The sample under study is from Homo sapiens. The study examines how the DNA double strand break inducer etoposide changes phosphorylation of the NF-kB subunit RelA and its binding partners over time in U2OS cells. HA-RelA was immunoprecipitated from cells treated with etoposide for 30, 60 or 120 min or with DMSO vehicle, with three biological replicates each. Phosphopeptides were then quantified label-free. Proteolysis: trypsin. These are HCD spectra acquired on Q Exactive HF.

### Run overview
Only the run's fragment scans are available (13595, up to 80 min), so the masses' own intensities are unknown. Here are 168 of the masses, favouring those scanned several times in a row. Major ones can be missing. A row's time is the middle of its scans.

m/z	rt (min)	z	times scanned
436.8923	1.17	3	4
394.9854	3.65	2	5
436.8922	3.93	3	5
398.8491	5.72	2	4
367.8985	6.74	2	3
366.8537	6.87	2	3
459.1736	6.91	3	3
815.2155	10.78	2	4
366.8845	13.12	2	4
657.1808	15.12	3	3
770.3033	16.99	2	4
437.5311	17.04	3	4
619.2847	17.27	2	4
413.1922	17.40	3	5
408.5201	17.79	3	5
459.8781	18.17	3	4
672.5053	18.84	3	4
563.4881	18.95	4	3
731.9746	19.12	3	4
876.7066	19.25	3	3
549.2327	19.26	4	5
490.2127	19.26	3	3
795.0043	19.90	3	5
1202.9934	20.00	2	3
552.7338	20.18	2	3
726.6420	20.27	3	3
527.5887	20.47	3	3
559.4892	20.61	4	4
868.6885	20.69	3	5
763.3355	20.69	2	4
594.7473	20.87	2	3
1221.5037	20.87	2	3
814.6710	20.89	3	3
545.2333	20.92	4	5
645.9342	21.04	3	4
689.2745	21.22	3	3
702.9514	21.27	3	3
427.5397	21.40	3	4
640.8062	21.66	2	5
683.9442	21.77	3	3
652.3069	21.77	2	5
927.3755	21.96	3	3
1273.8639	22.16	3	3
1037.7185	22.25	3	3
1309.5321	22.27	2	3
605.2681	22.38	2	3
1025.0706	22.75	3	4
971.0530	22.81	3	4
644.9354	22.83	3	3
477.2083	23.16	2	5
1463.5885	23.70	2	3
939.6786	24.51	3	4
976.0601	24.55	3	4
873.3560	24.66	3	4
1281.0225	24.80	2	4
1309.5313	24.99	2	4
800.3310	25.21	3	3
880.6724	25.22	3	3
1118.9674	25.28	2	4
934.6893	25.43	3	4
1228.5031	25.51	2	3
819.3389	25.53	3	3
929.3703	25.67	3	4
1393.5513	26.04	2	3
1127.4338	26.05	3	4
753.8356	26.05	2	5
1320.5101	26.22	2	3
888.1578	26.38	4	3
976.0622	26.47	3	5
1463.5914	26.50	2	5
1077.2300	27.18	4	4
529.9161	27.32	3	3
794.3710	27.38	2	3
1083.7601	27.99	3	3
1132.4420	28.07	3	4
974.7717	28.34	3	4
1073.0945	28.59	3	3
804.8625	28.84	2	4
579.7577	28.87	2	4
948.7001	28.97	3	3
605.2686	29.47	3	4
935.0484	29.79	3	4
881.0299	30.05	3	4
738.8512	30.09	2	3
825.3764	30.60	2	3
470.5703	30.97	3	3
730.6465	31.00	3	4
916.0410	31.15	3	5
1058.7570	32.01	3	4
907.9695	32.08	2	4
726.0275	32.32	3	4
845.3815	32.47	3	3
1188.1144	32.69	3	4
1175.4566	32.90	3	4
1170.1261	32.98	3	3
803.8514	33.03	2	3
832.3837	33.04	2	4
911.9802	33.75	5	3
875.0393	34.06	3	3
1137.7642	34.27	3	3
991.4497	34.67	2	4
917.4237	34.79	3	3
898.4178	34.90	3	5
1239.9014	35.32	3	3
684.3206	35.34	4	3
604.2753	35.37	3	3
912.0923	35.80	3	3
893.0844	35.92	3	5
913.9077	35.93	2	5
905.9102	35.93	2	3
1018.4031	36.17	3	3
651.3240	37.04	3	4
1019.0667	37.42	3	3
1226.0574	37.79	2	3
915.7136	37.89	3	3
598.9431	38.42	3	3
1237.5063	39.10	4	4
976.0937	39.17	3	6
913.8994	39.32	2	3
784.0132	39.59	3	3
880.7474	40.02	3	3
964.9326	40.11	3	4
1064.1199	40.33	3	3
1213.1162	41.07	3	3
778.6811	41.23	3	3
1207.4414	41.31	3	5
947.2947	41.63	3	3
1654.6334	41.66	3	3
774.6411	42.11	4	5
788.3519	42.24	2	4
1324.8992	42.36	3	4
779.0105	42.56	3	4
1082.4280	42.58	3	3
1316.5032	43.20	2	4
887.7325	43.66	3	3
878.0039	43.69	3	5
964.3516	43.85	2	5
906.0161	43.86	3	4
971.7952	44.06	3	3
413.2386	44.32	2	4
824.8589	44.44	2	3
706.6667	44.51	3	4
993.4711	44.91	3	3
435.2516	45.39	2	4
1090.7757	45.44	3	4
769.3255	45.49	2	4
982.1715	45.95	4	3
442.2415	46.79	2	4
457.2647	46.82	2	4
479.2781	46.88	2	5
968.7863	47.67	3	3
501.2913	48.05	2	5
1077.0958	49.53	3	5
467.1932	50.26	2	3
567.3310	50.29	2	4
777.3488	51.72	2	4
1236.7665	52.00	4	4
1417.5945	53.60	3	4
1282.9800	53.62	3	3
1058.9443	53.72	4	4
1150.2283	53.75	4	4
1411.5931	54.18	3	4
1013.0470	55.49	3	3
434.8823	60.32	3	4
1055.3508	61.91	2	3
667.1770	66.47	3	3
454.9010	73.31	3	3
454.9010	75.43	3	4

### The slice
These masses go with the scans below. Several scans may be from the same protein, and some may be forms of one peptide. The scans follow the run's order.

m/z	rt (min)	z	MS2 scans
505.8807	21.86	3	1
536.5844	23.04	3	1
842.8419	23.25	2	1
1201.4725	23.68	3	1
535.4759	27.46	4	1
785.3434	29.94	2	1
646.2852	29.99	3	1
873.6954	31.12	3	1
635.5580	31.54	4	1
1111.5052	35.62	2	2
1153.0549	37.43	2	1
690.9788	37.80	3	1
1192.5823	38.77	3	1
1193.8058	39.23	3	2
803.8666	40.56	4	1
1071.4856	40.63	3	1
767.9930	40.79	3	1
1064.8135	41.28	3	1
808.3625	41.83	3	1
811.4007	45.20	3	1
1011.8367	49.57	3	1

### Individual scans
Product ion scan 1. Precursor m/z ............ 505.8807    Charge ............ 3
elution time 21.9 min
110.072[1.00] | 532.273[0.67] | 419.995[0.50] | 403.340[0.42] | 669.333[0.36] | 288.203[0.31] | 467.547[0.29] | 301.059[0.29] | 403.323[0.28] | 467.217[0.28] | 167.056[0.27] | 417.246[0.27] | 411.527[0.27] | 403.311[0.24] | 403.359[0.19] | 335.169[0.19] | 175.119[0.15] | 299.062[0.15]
Fragment matches: 110.072 [H immonium], 175.119 [y1], 288.203 [y2], 335.169 [y5++], 417.246 [y3], 532.273 [y4], 669.333 [y5]
Ranked matches:
  QGHDS[Phospho]LEHDELR	fairly confident, 90%
Protein: Transcription initiation factor TFIID subunit 7 (TAF7, Q15545)

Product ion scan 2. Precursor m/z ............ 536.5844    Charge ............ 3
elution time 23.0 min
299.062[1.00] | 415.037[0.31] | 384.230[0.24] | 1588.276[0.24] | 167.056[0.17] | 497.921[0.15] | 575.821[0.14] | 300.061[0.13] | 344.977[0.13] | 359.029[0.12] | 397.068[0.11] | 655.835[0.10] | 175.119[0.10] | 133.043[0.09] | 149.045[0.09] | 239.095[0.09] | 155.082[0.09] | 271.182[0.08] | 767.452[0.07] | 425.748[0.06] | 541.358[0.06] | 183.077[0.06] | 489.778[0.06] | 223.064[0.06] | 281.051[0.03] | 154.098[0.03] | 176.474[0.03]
Fragment matches: 133.043 [C(cam) immonium], 175.119 [y1], 183.077 [b2-NH3], 271.182 [y4++], 384.230 [y6++], 425.748 [y7-H3PO4++], 489.778 [y8-H3PO4++], 541.358 [y4], 575.821 [y10-H3PO4++], 655.835 [y11-H3PO4++], 767.452 [y6]
Ranked matches:
  QAC[Carbamidomethyl]TAQT[Phospho]PEPLRR	confident, 99%
Protein: Ras GTPase-activating-like protein IQGAP3 (IQGAP3, Q86VI3)

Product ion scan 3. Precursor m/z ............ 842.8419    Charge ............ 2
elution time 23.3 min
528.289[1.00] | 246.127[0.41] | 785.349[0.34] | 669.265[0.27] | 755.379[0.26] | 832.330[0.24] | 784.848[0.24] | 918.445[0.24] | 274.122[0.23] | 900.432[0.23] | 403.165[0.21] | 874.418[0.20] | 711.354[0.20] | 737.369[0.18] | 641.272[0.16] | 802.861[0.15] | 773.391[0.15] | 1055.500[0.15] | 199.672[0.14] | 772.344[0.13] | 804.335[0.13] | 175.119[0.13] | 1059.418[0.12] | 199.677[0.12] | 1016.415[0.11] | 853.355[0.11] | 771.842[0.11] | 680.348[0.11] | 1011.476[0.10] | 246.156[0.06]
Fragment matches: 175.119 [y1], 246.127 [a2], 246.156 [y2], 274.122 [b2], 403.165 [b3], 528.289 [y5], 641.272 [a5], 669.265 [b5], 755.379 [y8-H3PO4], 804.335 [a6], 832.330 [b6], 853.355 [y8], 918.445 [y9-H3PO4], 1016.415 [y9], 1055.500 [y10-H3PO4], 1059.418 [b9-H3PO4]
Ranked matches:
  C[Carbamidomethyl]LEEHYGTS[Phospho]PGQAR	fairly confident, 95%
Protein: Breast cancer anti-estrogen resistance protein 3 (BCAR3, O75815)

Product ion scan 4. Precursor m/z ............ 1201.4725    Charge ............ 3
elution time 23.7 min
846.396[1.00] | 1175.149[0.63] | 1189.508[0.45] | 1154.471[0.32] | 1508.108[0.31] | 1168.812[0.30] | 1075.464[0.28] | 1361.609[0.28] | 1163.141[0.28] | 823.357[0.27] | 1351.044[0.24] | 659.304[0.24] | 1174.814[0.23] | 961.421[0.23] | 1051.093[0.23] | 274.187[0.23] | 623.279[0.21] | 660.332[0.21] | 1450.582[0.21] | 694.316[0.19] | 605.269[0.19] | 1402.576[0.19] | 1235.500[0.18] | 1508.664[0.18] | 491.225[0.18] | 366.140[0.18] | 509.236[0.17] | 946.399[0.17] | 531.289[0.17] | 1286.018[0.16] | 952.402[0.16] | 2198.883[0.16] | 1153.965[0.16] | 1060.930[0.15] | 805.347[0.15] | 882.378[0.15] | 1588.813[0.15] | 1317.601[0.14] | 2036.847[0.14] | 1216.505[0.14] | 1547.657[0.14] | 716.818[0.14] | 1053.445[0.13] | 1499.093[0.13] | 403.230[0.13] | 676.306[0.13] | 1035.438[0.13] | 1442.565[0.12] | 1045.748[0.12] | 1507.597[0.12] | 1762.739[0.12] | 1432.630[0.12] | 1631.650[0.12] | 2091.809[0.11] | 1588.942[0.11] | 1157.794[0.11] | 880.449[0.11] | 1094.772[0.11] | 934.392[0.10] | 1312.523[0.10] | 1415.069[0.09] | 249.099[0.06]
Fragment matches: 274.187 [y2], 403.230 [y3], 491.225 [b4-H2O], 509.236 [b4], 531.289 [y4], 605.269 [b5-H2O], 623.279 [b5], 659.304 [y11++], 660.332 [y5], 676.306 [b6-H2O], 694.316 [b6], 716.818 [y12++], 805.347 [b7-H2O], 823.357 [b7], 846.396 [y7], 934.392 [b8-H2O], 946.399 [y16++], 952.402 [b8], 961.421 [y8], 1035.438 [b9-H3PO4], 1060.930 [y18++], 1075.464 [y9], 1153.965 [y20++], 1154.471 [y20++ iso1], 1168.812 [p-H3PO4+++], 1189.508 [y10], 1235.500 [y21++], 1317.601 [y11], 1432.630 [y12], 1547.657 [y13], 1762.739 [y15]
Ranked matches:
  ELEHNAEET[Phospho]YGENDENTDDKNNDGEEQEVR	confident, 98%
Protein: Golgi integral membrane protein 4 (GOLIM4, O00461)

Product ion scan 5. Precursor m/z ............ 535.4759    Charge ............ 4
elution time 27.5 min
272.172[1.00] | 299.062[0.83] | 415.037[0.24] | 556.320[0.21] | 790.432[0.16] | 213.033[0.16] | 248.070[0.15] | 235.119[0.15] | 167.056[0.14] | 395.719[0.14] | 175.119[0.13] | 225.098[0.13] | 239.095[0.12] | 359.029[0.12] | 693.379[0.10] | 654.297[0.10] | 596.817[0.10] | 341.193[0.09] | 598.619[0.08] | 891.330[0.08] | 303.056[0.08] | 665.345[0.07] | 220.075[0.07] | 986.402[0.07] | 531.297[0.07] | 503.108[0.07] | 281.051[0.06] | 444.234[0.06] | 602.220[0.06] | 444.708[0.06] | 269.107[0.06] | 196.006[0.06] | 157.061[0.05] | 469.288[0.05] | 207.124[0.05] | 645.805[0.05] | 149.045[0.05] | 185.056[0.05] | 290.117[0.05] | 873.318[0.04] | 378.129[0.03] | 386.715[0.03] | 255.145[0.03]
Fragment matches: 175.119 [y1], 207.124 [PH-CO internal], 220.075 [a2], 225.098 [SH internal], 235.119 [PH internal], 248.070 [b2], 255.145 [y2-NH3], 269.107 [HM internal], 272.172 [y2], 290.117 [MGT internal], 341.193 [y3-H3PO4], 378.129 [DDF internal], 395.719 [y7-H3PO4++], 444.708 [y7++], 469.288 [y4-H3PO4], 531.297 [y10-H3PO4++], 556.320 [y5-H3PO4], 596.817 [y11-H3PO4++], 645.805 [y11++], 654.297 [y5], 665.345 [y12-H3PO4++], 693.379 [y6-H3PO4], 790.432 [y7-H3PO4]
Ranked matches:
  SC[Carbamidomethyl]DDFSHMGTLPHSKS[Phospho]PR	confident, 99%
Protein: Breast cancer anti-estrogen resistance protein 3 (BCAR3, O75815)

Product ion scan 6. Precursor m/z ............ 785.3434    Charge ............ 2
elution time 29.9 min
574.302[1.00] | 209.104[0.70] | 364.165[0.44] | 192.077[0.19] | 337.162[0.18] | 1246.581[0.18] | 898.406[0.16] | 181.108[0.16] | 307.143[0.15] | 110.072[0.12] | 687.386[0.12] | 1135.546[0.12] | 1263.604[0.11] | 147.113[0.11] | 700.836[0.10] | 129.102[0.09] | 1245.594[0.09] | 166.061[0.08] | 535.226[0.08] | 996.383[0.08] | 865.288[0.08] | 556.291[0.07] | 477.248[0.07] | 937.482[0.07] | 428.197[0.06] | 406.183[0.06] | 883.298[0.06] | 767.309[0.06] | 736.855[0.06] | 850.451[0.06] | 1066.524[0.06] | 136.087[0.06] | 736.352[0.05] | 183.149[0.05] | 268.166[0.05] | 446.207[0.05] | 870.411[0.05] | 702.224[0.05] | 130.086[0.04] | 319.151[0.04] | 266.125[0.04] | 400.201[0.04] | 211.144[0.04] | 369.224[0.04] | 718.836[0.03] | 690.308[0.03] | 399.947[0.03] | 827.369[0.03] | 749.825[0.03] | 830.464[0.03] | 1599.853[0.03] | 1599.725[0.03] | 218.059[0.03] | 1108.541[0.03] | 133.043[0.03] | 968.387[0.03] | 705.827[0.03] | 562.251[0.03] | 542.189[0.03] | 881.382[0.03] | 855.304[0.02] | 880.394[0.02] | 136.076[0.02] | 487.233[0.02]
Fragment matches: 110.072 [H immonium], 129.102 [y1-H2O], 130.086 [y1-NH3], 133.043 [C(cam) immonium], 136.076 [Y immonium], 147.113 [y1], 181.108 [a2], 183.149 [LP-CO internal], 209.104 [b2], 211.144 [LP internal], 218.059 [GC[Carbamidomethyl] internal], 266.125 [HQ internal], 268.166 [PIG internal], 307.143 [y2], 319.151 [b3-H2O], 337.162 [b3], 364.165 [y3], 406.183 [b4-H3PO4], 428.197 [PIGC[Carbamidomethyl] internal], 477.248 [y4], 535.226 [b5-H3PO4], 574.302 [y5], 687.386 [y6], 700.836 [y12-H3PO4++], 702.224 [b6-H2O], 736.352 [p-H3PO4++], 736.855 [p-H3PO4++ iso1], 749.825 [y12++], 850.451 [y7], 855.304 [a7], 865.288 [b7-H2O], 883.298 [b7], 898.406 [b8-H3PO4], 937.482 [y8], 968.387 [a8], 996.383 [b8], 1066.524 [y9], 1108.541 [b10-H3PO4], 1135.546 [y10-H3PO4], 1263.604 [y11-H3PO4]
Ranked matches:
  AHQS[Phospho]ESYLPIGC[Carbamidomethyl]K	confident, 99%
Protein: Breast cancer anti-estrogen resistance protein 3 (BCAR3, O75815)

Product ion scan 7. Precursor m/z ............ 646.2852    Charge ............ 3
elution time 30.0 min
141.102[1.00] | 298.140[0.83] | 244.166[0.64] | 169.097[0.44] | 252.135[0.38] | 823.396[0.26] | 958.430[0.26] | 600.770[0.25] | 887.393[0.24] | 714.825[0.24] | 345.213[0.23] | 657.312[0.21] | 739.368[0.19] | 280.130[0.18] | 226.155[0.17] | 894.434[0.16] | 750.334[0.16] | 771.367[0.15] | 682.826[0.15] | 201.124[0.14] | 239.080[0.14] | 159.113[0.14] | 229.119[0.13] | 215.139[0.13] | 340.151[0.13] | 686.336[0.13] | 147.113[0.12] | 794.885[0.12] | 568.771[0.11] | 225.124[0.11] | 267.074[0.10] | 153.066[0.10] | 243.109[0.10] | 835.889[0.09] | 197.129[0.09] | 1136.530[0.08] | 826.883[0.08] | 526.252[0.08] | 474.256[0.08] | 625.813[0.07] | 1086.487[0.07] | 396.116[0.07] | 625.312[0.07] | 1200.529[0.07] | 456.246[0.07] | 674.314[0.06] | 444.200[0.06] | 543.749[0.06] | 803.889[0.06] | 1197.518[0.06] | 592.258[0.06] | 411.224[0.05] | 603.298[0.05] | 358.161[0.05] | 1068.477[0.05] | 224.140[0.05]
Fragment matches: 147.113 [y1], 169.097 [b2-H3PO4], 226.155 [y2-H2O], 229.119 [y4-NH3++], 239.080 [a2], 243.109 [NQ internal], 244.166 [y2], 267.074 [b2], 298.140 [b3-H3PO4], 340.151 [ELD-H2O internal], 345.213 [y3], 358.161 [ELD internal], 396.116 [b3], 411.224 [b4-H3PO4], 444.200 [y7++], 456.246 [y4-H2O], 474.256 [y4], 526.252 [b5-H3PO4], 543.749 [y9++], 568.771 [y10-CH4SO++], 592.258 [y10-NH3++], 600.770 [y10++], 603.298 [y5], 625.312 [y11-CH4SO++], 625.813 [y11-CH4SO++ iso1], 657.312 [y11++], 682.826 [y12-CH4SO++], 686.336 [y6-CH4SO], 714.825 [y12++], 739.368 [y13-CH4SO++], 750.334 [y6], 771.367 [y13++], 803.889 [y14-CH4SO++], 823.396 [y7-CH4SO], 826.883 [y14-H2O++], 835.889 [y14++], 887.393 [y7], 894.434 [y8-CH4SO], 958.430 [y8], 1068.477 [y9-H2O], 1086.487 [y9], 1136.530 [y10-CH4SO], 1200.529 [y10]
Ranked matches:
  S[Phospho]VELDLNQAHM[Oxidation]EETPK	confident, 99%
Protein: Maternal embryonic leucine zipper kinase (MELK, Q14680)

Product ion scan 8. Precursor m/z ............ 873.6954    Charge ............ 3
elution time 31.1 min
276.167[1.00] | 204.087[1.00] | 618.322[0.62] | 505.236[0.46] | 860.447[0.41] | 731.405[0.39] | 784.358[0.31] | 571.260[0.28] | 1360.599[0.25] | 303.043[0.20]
Fragment matches: 276.167 [y2], 505.236 [y4], 571.260 [b10-H3PO4++], 618.322 [y5], 731.405 [y6], 784.358 [b7-H3PO4], 860.447 [y7]
Ranked matches:
  KREEGS[Phospho]DIEDEDM[Oxidation]EELLNDTR	fairly confident, 90%
Protein: ATP-dependent RNA helicase DDX55 (DDX55, Q8NHQ9)

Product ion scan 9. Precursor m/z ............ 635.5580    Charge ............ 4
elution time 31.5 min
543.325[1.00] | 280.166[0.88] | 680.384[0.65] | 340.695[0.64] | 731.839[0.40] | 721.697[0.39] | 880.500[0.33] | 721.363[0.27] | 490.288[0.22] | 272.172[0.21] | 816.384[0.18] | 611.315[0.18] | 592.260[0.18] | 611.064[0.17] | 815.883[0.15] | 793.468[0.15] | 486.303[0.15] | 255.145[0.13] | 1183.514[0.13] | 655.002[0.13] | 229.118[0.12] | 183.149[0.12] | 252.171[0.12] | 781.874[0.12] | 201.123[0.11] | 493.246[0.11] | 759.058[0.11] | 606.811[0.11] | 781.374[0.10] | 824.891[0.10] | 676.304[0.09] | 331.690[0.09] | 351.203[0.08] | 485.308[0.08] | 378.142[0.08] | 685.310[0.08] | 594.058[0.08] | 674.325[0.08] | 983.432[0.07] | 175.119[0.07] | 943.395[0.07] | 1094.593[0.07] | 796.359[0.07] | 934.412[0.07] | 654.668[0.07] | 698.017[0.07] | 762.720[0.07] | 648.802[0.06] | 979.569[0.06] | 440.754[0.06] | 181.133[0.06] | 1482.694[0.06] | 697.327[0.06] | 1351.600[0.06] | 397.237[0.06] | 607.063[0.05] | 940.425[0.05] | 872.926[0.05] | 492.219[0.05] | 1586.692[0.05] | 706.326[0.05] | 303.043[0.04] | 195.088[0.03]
Fragment matches: 175.119 [y1], 195.088 [HG internal], 201.123 [SI internal], 255.145 [y2-NH3], 272.172 [y2], 280.166 [b3-H3PO4], 331.690 [y6-H2O++], 340.695 [y6++], 351.203 [b4-H3PO4], 378.142 [b3], 397.237 [y7++], 440.754 [y8++], 486.303 [y4], 490.288 [y9++], 493.246 [b9-H3PO4++], 543.325 [y5], 611.064 [p-H3PO4++++], 611.315 [p-H3PO4++++ iso1], 654.668 [y17+++], 655.002 [y17+++ iso1], 674.325 [b12-H3PO4++], 680.384 [y6], 685.310 [b18+++], 721.363 [y19+++], 721.697 [y19+++ iso1], 731.839 [b13-H3PO4++], 759.058 [y20+++], 781.374 [b14-H3PO4++], 781.874 [b14-H3PO4++ iso1], 793.468 [y7], 824.891 [b15-H3PO4++], 880.500 [y8], 979.569 [y9], 1094.593 [y10]
Ranked matches:
  S[Phospho]PLAEHRPDAYQDVSIHGTLPR	confident, 99%
Protein: Breast cancer anti-estrogen resistance protein 3 (BCAR3, O75815)

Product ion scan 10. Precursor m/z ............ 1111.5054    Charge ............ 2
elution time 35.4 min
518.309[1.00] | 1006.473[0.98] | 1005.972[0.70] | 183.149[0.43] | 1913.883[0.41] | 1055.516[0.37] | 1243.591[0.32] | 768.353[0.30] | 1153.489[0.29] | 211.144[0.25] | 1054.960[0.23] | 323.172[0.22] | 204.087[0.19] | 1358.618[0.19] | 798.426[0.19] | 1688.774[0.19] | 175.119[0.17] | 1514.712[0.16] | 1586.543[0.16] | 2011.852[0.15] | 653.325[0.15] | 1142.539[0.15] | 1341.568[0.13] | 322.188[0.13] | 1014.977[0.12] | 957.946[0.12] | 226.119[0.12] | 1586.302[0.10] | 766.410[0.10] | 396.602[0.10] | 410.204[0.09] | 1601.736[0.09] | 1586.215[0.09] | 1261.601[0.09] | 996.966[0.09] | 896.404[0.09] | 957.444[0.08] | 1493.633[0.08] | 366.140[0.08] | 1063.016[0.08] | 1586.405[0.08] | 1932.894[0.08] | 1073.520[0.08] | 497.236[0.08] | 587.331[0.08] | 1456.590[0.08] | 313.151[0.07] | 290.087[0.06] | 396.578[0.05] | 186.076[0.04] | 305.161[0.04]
Fragment matches: 175.119 [y1], 183.149 [a2], 211.144 [b2], 226.119 [PQ internal], 305.161 [y2-NH3], 313.151 [PQS internal], 322.188 [y2], 323.172 [PPQ internal], 410.204 [PPQS internal], 497.236 [PPQSS internal], 518.309 [y4], 587.331 [y5-H3PO4], 766.410 [b8], 798.426 [y7-H3PO4], 896.404 [y7], 957.444 [y18-H3PO4++], 957.946 [y18-H3PO4++ iso1], 1005.972 [y19-H3PO4++], 1006.473 [y19-H3PO4++ iso1], 1054.960 [y19++], 1055.516 [y9-H3PO4], 1142.539 [y10-H3PO4], 1153.489 [y9], 1243.591 [y11-H3PO4], 1341.568 [y11], 1358.618 [y12-H3PO4], 1456.590 [y12], 1514.712 [y14-H3PO4], 1601.736 [y15-H3PO4], 1688.774 [y16-H3PO4], 1913.883 [y18-H3PO4], 2011.852 [y18]
Ranked matches:
  LPPQSSGVDTSPC[Carbamidomethyl]PNS[Phospho]PVFR	confident, 99%
Protein: Breast cancer anti-estrogen resistance protein 3 (BCAR3, O75815)

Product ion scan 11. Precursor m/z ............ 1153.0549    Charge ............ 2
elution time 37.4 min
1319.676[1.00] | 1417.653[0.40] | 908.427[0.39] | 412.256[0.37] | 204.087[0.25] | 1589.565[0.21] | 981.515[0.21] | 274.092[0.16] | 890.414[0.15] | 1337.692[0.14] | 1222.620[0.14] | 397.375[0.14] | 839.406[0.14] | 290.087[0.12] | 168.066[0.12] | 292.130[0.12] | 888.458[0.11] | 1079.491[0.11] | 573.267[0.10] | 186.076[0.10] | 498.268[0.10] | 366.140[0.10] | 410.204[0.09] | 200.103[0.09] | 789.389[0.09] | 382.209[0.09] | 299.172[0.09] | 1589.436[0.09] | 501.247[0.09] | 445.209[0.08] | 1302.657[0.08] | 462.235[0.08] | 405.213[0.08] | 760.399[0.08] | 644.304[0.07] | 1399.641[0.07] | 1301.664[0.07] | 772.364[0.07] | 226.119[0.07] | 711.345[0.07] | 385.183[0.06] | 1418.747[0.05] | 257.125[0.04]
Fragment matches: 200.103 [b2], 226.119 [PQ internal], 257.125 [QQ internal], 292.130 [YQ internal], 299.172 [QGL internal], 382.209 [QVPG internal], 385.183 [b4], 405.213 [LYQ internal], 410.204 [PSPQ internal], 412.256 [y4], 462.235 [QGLY internal], 498.268 [b5], 501.247 [PQFQ internal], 644.304 [b6-NH3], 772.364 [b7-NH3], 789.389 [b7], 888.458 [b8], 981.515 [y9-H3PO4], 1079.491 [y9], 1222.620 [y12-H3PO4], 1319.676 [y13-H3PO4], 1399.641 [y13-H2O], 1417.653 [y13], 1418.747 [y14-H3PO4]
Ranked matches:
  AQQGLYQVPGPSPQFQS[Phospho]PPAK	fairly confident, 90%
Protein: Breast cancer anti-estrogen resistance protein 1 (BCAR1, P56945)

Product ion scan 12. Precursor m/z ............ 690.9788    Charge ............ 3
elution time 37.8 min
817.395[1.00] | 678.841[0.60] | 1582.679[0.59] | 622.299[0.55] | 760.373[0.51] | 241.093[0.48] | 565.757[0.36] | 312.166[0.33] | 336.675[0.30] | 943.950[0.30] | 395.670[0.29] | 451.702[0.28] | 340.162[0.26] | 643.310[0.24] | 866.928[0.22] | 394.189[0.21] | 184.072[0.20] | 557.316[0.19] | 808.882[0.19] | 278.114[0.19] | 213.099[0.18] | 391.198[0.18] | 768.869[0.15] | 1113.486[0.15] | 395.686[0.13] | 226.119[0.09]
Fragment matches: 184.072 [b2-H3PO4], 241.093 [b3-H3PO4], 278.114 [NY internal], 336.675 [y5++], 340.162 [b4-H3PO4], 391.198 [NYL internal], 394.189 [y6++], 451.702 [y7++], 557.316 [y4], 565.757 [y9++], 622.299 [y10++], 678.841 [y11++], 760.373 [y12++], 808.882 [y13-NH3++], 817.395 [y13++], 866.928 [y14++], 1113.486 [y9-NH3]
Ranked matches:
  NS[Phospho]GVNYLILDDDDRERP	confident, 99%
Protein: Breast cancer anti-estrogen resistance protein 3 (BCAR3, O75815)

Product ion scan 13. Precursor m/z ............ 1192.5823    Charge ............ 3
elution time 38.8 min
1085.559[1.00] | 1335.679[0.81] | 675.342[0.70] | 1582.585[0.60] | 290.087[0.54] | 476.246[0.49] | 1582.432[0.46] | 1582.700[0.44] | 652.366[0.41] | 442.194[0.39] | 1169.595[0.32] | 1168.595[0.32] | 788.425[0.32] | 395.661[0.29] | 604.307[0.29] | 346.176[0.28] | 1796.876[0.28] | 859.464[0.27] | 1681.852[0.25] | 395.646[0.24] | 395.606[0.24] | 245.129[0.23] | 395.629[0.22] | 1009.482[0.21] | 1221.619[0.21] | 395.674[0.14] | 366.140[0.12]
Fragment matches: 245.129 [PF internal], 346.176 [PFT internal], 442.194 [PTDQ internal], 476.246 [y5], 604.307 [y6], 652.366 [b6], 675.342 [y7], 788.425 [y8], 859.464 [y9], 1085.559 [y11], 1168.595 [y12-H3PO4], 1169.595 [y12-H3PO4 iso1], 1335.679 [b13]
Ranked matches:
  TPKPVEPAASDLEPFTPTDQSVT[Phospho]PEAIAQGGQSK with an M+2 precursor	leaning, 70%
  TPKPVEPAASDLEPFT[Phospho]PTDQSVTPEAIAQGGQSK with an M+2 precursor	doubtful, 10%
  TPKPVEPAASDLEPFTPTDQS[Phospho]VTPEAIAQGGQSK with an M+2 precursor	doubtful, 5%
The doubt is over which residue is modified.
Protein: Mediator of DNA damage checkpoint protein 1 (MDC1, Q14676)

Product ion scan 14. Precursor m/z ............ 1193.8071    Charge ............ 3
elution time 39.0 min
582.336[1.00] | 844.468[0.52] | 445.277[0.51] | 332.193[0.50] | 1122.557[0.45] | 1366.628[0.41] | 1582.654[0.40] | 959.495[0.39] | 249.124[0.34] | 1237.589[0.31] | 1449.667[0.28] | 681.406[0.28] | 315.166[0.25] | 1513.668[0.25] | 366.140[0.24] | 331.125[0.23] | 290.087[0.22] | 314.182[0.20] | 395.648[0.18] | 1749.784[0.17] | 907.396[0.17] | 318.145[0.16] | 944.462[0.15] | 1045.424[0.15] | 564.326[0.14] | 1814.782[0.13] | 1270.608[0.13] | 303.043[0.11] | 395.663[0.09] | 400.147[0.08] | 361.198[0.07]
Fragment matches: 249.124 [b2], 314.182 [y3-H2O], 315.166 [y3-NH3], 318.145 [b3-H2O], 331.125 [SQD internal], 332.193 [y3], 445.277 [y4], 582.336 [y5], 681.406 [y6], 844.468 [y7], 907.396 [y15++], 959.495 [y8], 1045.424 [b10-H3PO4], 1122.557 [y9], 1237.589 [y10], 1366.628 [y11], 1449.667 [y12-CH4SO], 1513.668 [y12], 1749.784 [y15-CH4SO]
Ranked matches:
  FTSQDS[Phospho]PDGQYENSEGGWM[Oxidation]EDYDYVHLQGK with an M+1 precursor	leaning, 65%
  FTS[Phospho]QDSPDGQYENSEGGWM[Oxidation]EDYDYVHLQGK with an M+1 precursor	doubtful, 15%
  FTSQDSPDGQYENS[Phospho]EGGWM[Oxidation]EDYDYVHLQGK with an M+1 precursor	doubtful, 5%
The doubt is over which residue is modified.
Protein: Breast cancer anti-estrogen resistance protein 1 (BCAR1, P56945)

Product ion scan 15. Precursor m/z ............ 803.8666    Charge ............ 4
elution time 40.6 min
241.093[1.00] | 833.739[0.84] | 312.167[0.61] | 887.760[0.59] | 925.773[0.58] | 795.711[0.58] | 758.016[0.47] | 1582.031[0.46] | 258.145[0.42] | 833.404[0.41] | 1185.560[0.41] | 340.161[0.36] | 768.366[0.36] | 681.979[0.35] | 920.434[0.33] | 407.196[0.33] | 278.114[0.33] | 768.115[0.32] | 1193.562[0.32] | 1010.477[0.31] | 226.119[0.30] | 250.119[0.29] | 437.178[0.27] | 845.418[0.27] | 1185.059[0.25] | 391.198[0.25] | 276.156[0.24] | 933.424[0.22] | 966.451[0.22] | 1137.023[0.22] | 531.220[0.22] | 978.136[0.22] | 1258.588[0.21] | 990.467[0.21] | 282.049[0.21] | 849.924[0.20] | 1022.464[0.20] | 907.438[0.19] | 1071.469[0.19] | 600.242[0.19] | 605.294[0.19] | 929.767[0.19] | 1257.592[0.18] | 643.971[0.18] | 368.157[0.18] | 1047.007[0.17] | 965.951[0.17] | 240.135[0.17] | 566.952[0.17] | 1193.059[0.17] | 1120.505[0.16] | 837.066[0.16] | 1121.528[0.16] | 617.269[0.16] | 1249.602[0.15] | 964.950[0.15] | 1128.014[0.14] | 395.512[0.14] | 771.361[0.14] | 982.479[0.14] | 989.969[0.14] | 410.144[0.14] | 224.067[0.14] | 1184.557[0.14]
Compared with scan 12, the neutral mass is about 1141.52 Da heavier. Moved by the same mass, divided by the ion's charge: that scan's y5++ to 907.438 (y15++ here), y6++ to 964.950 (y16++ here), y7++ to 1022.464 (y17++ here), y10++ to 1193.059 (y20++ here), y11++ to 1249.602 (y21++ here).
Fragment matches: 240.135 [PAA internal], 241.093 [b3-H3PO4], 250.119 [NY-CO internal], 258.145 [y2-H2O], 276.156 [y2], 278.114 [NY internal], 282.049 [b2], 340.161 [b4-H3PO4], 391.198 [NYL internal], 407.196 [y3], 566.952 [y14+++], 605.294 [y15+++], 617.269 [b6-H3PO4], 681.979 [y17+++], 758.016 [y19+++], 795.711 [y20+++], 833.404 [y21+++], 833.739 [y21+++ iso1], 845.418 [y8], 849.924 [y14++], 887.760 [y22+++], 907.438 [y15++], 925.773 [y23+++], 964.950 [y16++], 1022.464 [y17++], 1071.469 [y18-NH3++], 1128.014 [y19-NH3++], 1184.557 [y20-NH3++], 1185.059 [y20-NH3++ iso1], 1185.560 [y20-NH3++ iso2], 1193.059 [y20++], 1193.562 [y20++ iso1], 1249.602 [y21++], 1257.592 [y11], 1258.588 [y11 iso1]
Ranked matches:
  NS[Phospho]GVNYLILDDDDRERPWEPAAAQMEK	confident, 99%
Protein: Breast cancer anti-estrogen resistance protein 3 (BCAR3, O75815)

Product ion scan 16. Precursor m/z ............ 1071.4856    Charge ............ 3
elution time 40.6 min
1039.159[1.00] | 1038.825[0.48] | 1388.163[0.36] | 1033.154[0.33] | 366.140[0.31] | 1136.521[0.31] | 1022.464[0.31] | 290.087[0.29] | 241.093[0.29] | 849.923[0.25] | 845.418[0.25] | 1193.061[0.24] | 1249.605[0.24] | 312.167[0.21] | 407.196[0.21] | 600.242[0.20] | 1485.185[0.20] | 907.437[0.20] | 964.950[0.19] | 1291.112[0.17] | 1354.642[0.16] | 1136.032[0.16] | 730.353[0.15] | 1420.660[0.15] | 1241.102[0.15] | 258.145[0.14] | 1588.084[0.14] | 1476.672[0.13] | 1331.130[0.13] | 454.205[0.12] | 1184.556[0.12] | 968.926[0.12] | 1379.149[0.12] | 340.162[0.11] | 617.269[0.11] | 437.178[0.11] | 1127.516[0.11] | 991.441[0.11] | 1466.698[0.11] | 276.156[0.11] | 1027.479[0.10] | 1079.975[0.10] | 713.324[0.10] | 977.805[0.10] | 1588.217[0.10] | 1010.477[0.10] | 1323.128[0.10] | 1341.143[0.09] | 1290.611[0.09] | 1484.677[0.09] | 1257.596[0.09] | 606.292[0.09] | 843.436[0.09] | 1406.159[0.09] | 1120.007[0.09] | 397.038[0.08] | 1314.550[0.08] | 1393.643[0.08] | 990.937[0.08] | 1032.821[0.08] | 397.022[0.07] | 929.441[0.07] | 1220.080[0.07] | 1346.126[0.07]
Same neutral mass as scan 15, at another charge and at about the same time. Recurring here: that scan's y8, y11, y14++, y15++, y16++, y17++, y20++ and y21++.
Fragment matches: 241.093 [b3-H3PO4], 258.145 [y2-H2O], 276.156 [y2], 340.162 [b4-H3PO4], 407.196 [y3], 454.205 [b5-H3PO4], 606.292 [y5], 617.269 [b6-H3PO4], 730.353 [b7-H3PO4], 843.436 [b8-H3PO4], 845.418 [y8], 849.923 [y14++], 907.437 [y15++], 929.441 [b16-H3PO4++], 964.950 [y16++], 977.805 [y25+++], 1022.464 [y17++], 1038.825 [p-H3PO4+++], 1039.159 [p-H3PO4+++ iso1], 1079.975 [y18++], 1127.516 [y19-H2O++], 1136.521 [y19++], 1184.556 [y20-NH3++], 1193.061 [y20++], 1241.102 [y21-NH3++], 1249.605 [y21++], 1257.596 [y11], 1290.611 [b23-H3PO4++], 1291.112 [b23-H3PO4++ iso1], 1331.130 [y22++], 1354.642 [b24-H3PO4++], 1379.149 [y23-H2O++], 1388.163 [y23++], 1484.677 [b26-H3PO4++], 1485.185 [b26-H3PO4++ iso1]
Ranked matches:
  NS[Phospho]GVNYLILDDDDRERPWEPAAAQMEK	confident, 99%
Protein: Breast cancer anti-estrogen resistance protein 3 (BCAR3, O75815)

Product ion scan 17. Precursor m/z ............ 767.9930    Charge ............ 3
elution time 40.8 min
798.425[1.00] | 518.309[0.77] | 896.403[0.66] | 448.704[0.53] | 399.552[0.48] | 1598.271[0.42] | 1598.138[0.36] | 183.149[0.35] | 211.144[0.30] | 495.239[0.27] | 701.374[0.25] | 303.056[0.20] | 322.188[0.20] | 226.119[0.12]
Against scan 10, this peptide measures about 79.96 Da heavier. Recurring here: scan 10's b2, y2, y4 and y7.
Fragment matches: 183.149 [a2], 211.144 [b2], 226.119 [PQ internal], 322.188 [y2], 448.704 [y7++], 518.309 [y4], 701.374 [y6-H3PO4], 798.425 [y7-H3PO4], 896.403 [y7]
Ranked matches:
  LPPQSSGVDTS[Phospho]PC[Carbamidomethyl]PNS[Phospho]PVFR	tentative, 55%
  LPPQSSGVDT[Phospho]SPC[Carbamidomethyl]PNS[Phospho]PVFR	doubtful, 15%
  LPPQS[Phospho]SGVDTSPC[Carbamidomethyl]PNS[Phospho]PVFR	doubtful, 10%
  LPPQSS[Phospho]GVDTSPC[Carbamidomethyl]PNS[Phospho]PVFR	doubtful, 10%
The doubt is over which residue is modified.
Protein: Breast cancer anti-estrogen resistance protein 3 (BCAR3, O75815)

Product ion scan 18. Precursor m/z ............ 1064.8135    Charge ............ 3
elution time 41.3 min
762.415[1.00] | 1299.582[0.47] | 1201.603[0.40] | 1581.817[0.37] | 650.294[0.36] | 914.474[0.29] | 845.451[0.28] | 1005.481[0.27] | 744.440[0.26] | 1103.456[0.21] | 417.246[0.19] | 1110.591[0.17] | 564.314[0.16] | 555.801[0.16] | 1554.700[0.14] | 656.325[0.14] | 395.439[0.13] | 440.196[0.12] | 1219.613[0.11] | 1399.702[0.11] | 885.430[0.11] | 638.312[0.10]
Fragment matches: 417.246 [y3], 564.314 [y4], 650.294 [y10++], 656.325 [b7-H3PO4], 762.415 [y6], 845.451 [y7-H3PO4], 1005.481 [y8-H3PO4], 1103.456 [y8], 1201.603 [y10-H3PO4], 1299.582 [y10], 1399.702 [y12-H3PO4], 1554.700 [y13]
Ranked matches:
  VSGTLDT[Phospho]PEKTVDSQGPTPVC[Carbamidomethyl]T[Phospho]PTFLER	doubtful, 30%
  VS[Phospho]GTLDTPEKTVDSQGPTPVC[Carbamidomethyl]T[Phospho]PTFLER	doubtful, 30%
  VSGT[Phospho]LDTPEKTVDSQGPTPVC[Carbamidomethyl]T[Phospho]PTFLER	doubtful, 15%
  VSGTLDTPEKTVDS[Phospho]QGPTPVC[Carbamidomethyl]T[Phospho]PTFLER	doubtful, 10%
The doubt is over which residue is modified.
Protein: MKI67 FHA domain-interacting nucleolar phosphoprotein (NIFK, Q9BYG3)

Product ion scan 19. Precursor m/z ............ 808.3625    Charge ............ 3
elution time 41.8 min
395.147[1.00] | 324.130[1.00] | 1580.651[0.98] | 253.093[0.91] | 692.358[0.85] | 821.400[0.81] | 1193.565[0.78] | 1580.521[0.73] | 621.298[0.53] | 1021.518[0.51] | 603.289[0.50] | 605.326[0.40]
Fragment matches: 253.093 [b2], 324.130 [b3], 603.289 [b6-H2O], 605.326 [y5], 621.298 [b6], 692.358 [y6], 821.400 [y7], 1021.518 [y9], 1193.565 [y11]
Ranked matches:
  DHAPSIPTS[Phospho]PFGDSLESSTELR	leaning, 80%
  DHAPSIPT[Phospho]SPFGDSLESSTELR	doubtful, 5%
The doubt is over which residue is modified.
Protein: Microtubule cross-linking factor 1 (MTCL1, Q9Y4B5)

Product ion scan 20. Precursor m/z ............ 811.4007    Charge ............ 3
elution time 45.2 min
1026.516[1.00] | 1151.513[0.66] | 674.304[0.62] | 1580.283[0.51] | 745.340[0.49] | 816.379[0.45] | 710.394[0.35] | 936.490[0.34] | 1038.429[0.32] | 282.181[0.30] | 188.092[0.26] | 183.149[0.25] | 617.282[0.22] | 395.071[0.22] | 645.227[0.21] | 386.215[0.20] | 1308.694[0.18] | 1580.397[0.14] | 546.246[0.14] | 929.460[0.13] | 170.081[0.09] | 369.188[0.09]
Fragment matches: 282.181 [PAL internal], 369.188 [y4-NH3], 386.215 [y4], 546.246 [y5], 617.282 [y6], 645.227 [PPGS[Phospho]PE internal], 674.304 [y7], 745.340 [y8], 816.379 [y9], 929.460 [y10], 1026.516 [y11], 1038.429 [b11], 1151.513 [b12], 1308.694 [b15-H3PO4]
Ranked matches:
  GAPPGS[Phospho]PEPPALLAAPLAAGAC[Carbamidomethyl]PGGR	fairly confident, 90%
Protein: Microtubule cross-linking factor 1 (MTCL1, Q9Y4B5)

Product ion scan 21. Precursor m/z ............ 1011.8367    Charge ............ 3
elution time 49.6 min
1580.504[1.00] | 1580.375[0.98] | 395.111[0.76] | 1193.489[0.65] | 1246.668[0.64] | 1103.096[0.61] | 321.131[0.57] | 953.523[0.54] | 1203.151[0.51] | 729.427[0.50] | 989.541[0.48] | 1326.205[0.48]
Fragment matches: 729.427 [y7], 953.523 [y18++], 1103.096 [y21++], 1203.151 [y23++], 1246.668 [y24++]
Ranked matches:
  SS[Phospho]QSASSLEVAGPGREPLELEVAVEALAR with an M+1 precursor	doubtful, 25%
  SSQS[Phospho]ASSLEVAGPGREPLELEVAVEALAR with an M+1 precursor	doubtful, 15%
  S[Phospho]SQSASSLEVAGPGREPLELEVAVEALAR with an M+1 precursor	doubtful, 15%
The doubt is over which residue is modified.
Protein: Breast cancer anti-estrogen resistance protein 1 (BCAR1, P56945), if the peptide is right

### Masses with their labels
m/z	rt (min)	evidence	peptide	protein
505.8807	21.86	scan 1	QGHDS[Phospho]LEHDELR	TAF7
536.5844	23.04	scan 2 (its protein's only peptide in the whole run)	QAC[Carbamidomethyl]TAQT[Phospho]PEPLRR	IQGAP3 (rests on one peptide)
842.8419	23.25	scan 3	C[Carbamidomethyl]LEEHYGTS[Phospho]PGQAR	BCAR3
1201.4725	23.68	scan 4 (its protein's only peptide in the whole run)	ELEHNAEET[Phospho]YGENDENTDDKNNDGEEQEVR	GOLIM4 (rests on one peptide)
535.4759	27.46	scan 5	SC[Carbamidomethyl]DDFSHMGTLPHSKS[Phospho]PR	BCAR3
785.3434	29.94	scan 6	AHQS[Phospho]ESYLPIGC[Carbamidomethyl]K	BCAR3
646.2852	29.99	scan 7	S[Phospho]VELDLNQAHM[Oxidation]EETPK	MELK
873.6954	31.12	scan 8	KREEGS[Phospho]DIEDEDM[Oxidation]EELLNDTR	DDX55
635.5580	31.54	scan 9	S[Phospho]PLAEHRPDAYQDVSIHGTLPR	BCAR3
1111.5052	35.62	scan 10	LPPQSSGVDTSPC[Carbamidomethyl]PNS[Phospho]PVFR	BCAR3
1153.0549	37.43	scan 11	AQQGLYQVPGPSPQFQS[Phospho]PPAK	BCAR1
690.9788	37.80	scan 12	NS[Phospho]GVNYLILDDDDRERP	BCAR3
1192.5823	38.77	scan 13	TPKPVEPAASDLEPFTPTDQSVT[Phospho]PEAIAQGGQSK with an M+2 precursor (site uncertain)	MDC1
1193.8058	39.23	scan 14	FTSQDS[Phospho]PDGQYENSEGGWM[Oxidation]EDYDYVHLQGK with an M+1 precursor (site uncertain)	BCAR1
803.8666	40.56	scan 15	NS[Phospho]GVNYLILDDDDRERPWEPAAAQMEK	BCAR3
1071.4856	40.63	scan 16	NS[Phospho]GVNYLILDDDDRERPWEPAAAQMEK	BCAR3
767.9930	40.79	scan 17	LPPQSSGVDTS[Phospho]PC[Carbamidomethyl]PNS[Phospho]PVFR (site uncertain)	BCAR3
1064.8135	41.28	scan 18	VSGTLDT[Phospho]PEKTVDSQGPTPVC[Carbamidomethyl]T[Phospho]PTFLER (site uncertain)	NIFK
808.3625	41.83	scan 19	DHAPSIPTS[Phospho]PFGDSLESSTELR (site uncertain)	MTCL1
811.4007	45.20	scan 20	GAPPGS[Phospho]PEPPALLAAPLAAGAC[Carbamidomethyl]PGGR	MTCL1
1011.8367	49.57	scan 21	SS[Phospho]QSASSLEVAGPGREPLELEVAVEALAR with an M+1 precursor (only a guess)	BCAR1, if the peptide is right

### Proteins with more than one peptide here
- Scans 3, 5, 6, 9, 10, 12, 15, 16 and 17: 7 peptides of Breast cancer anti-estrogen resistance protein 3 (BCAR3, O75815). These scans cover residues 32-53, 63-80, 261-274, 335-367 and 470-496 of its 825 residues.
- Scans 11 and 14: 2 peptides of Breast cancer anti-estrogen resistance protein 1 (BCAR1, P56945). These scans cover residues 123-143 and 643-672 of its 870 residues. Scan 21 may belong here too.
- Scans 19 and 20: 2 peptides of Microtubule cross-linking factor 1 (MTCL1, Q9Y4B5). These scans cover residues 258-283 and 614-635 of its 1905 residues.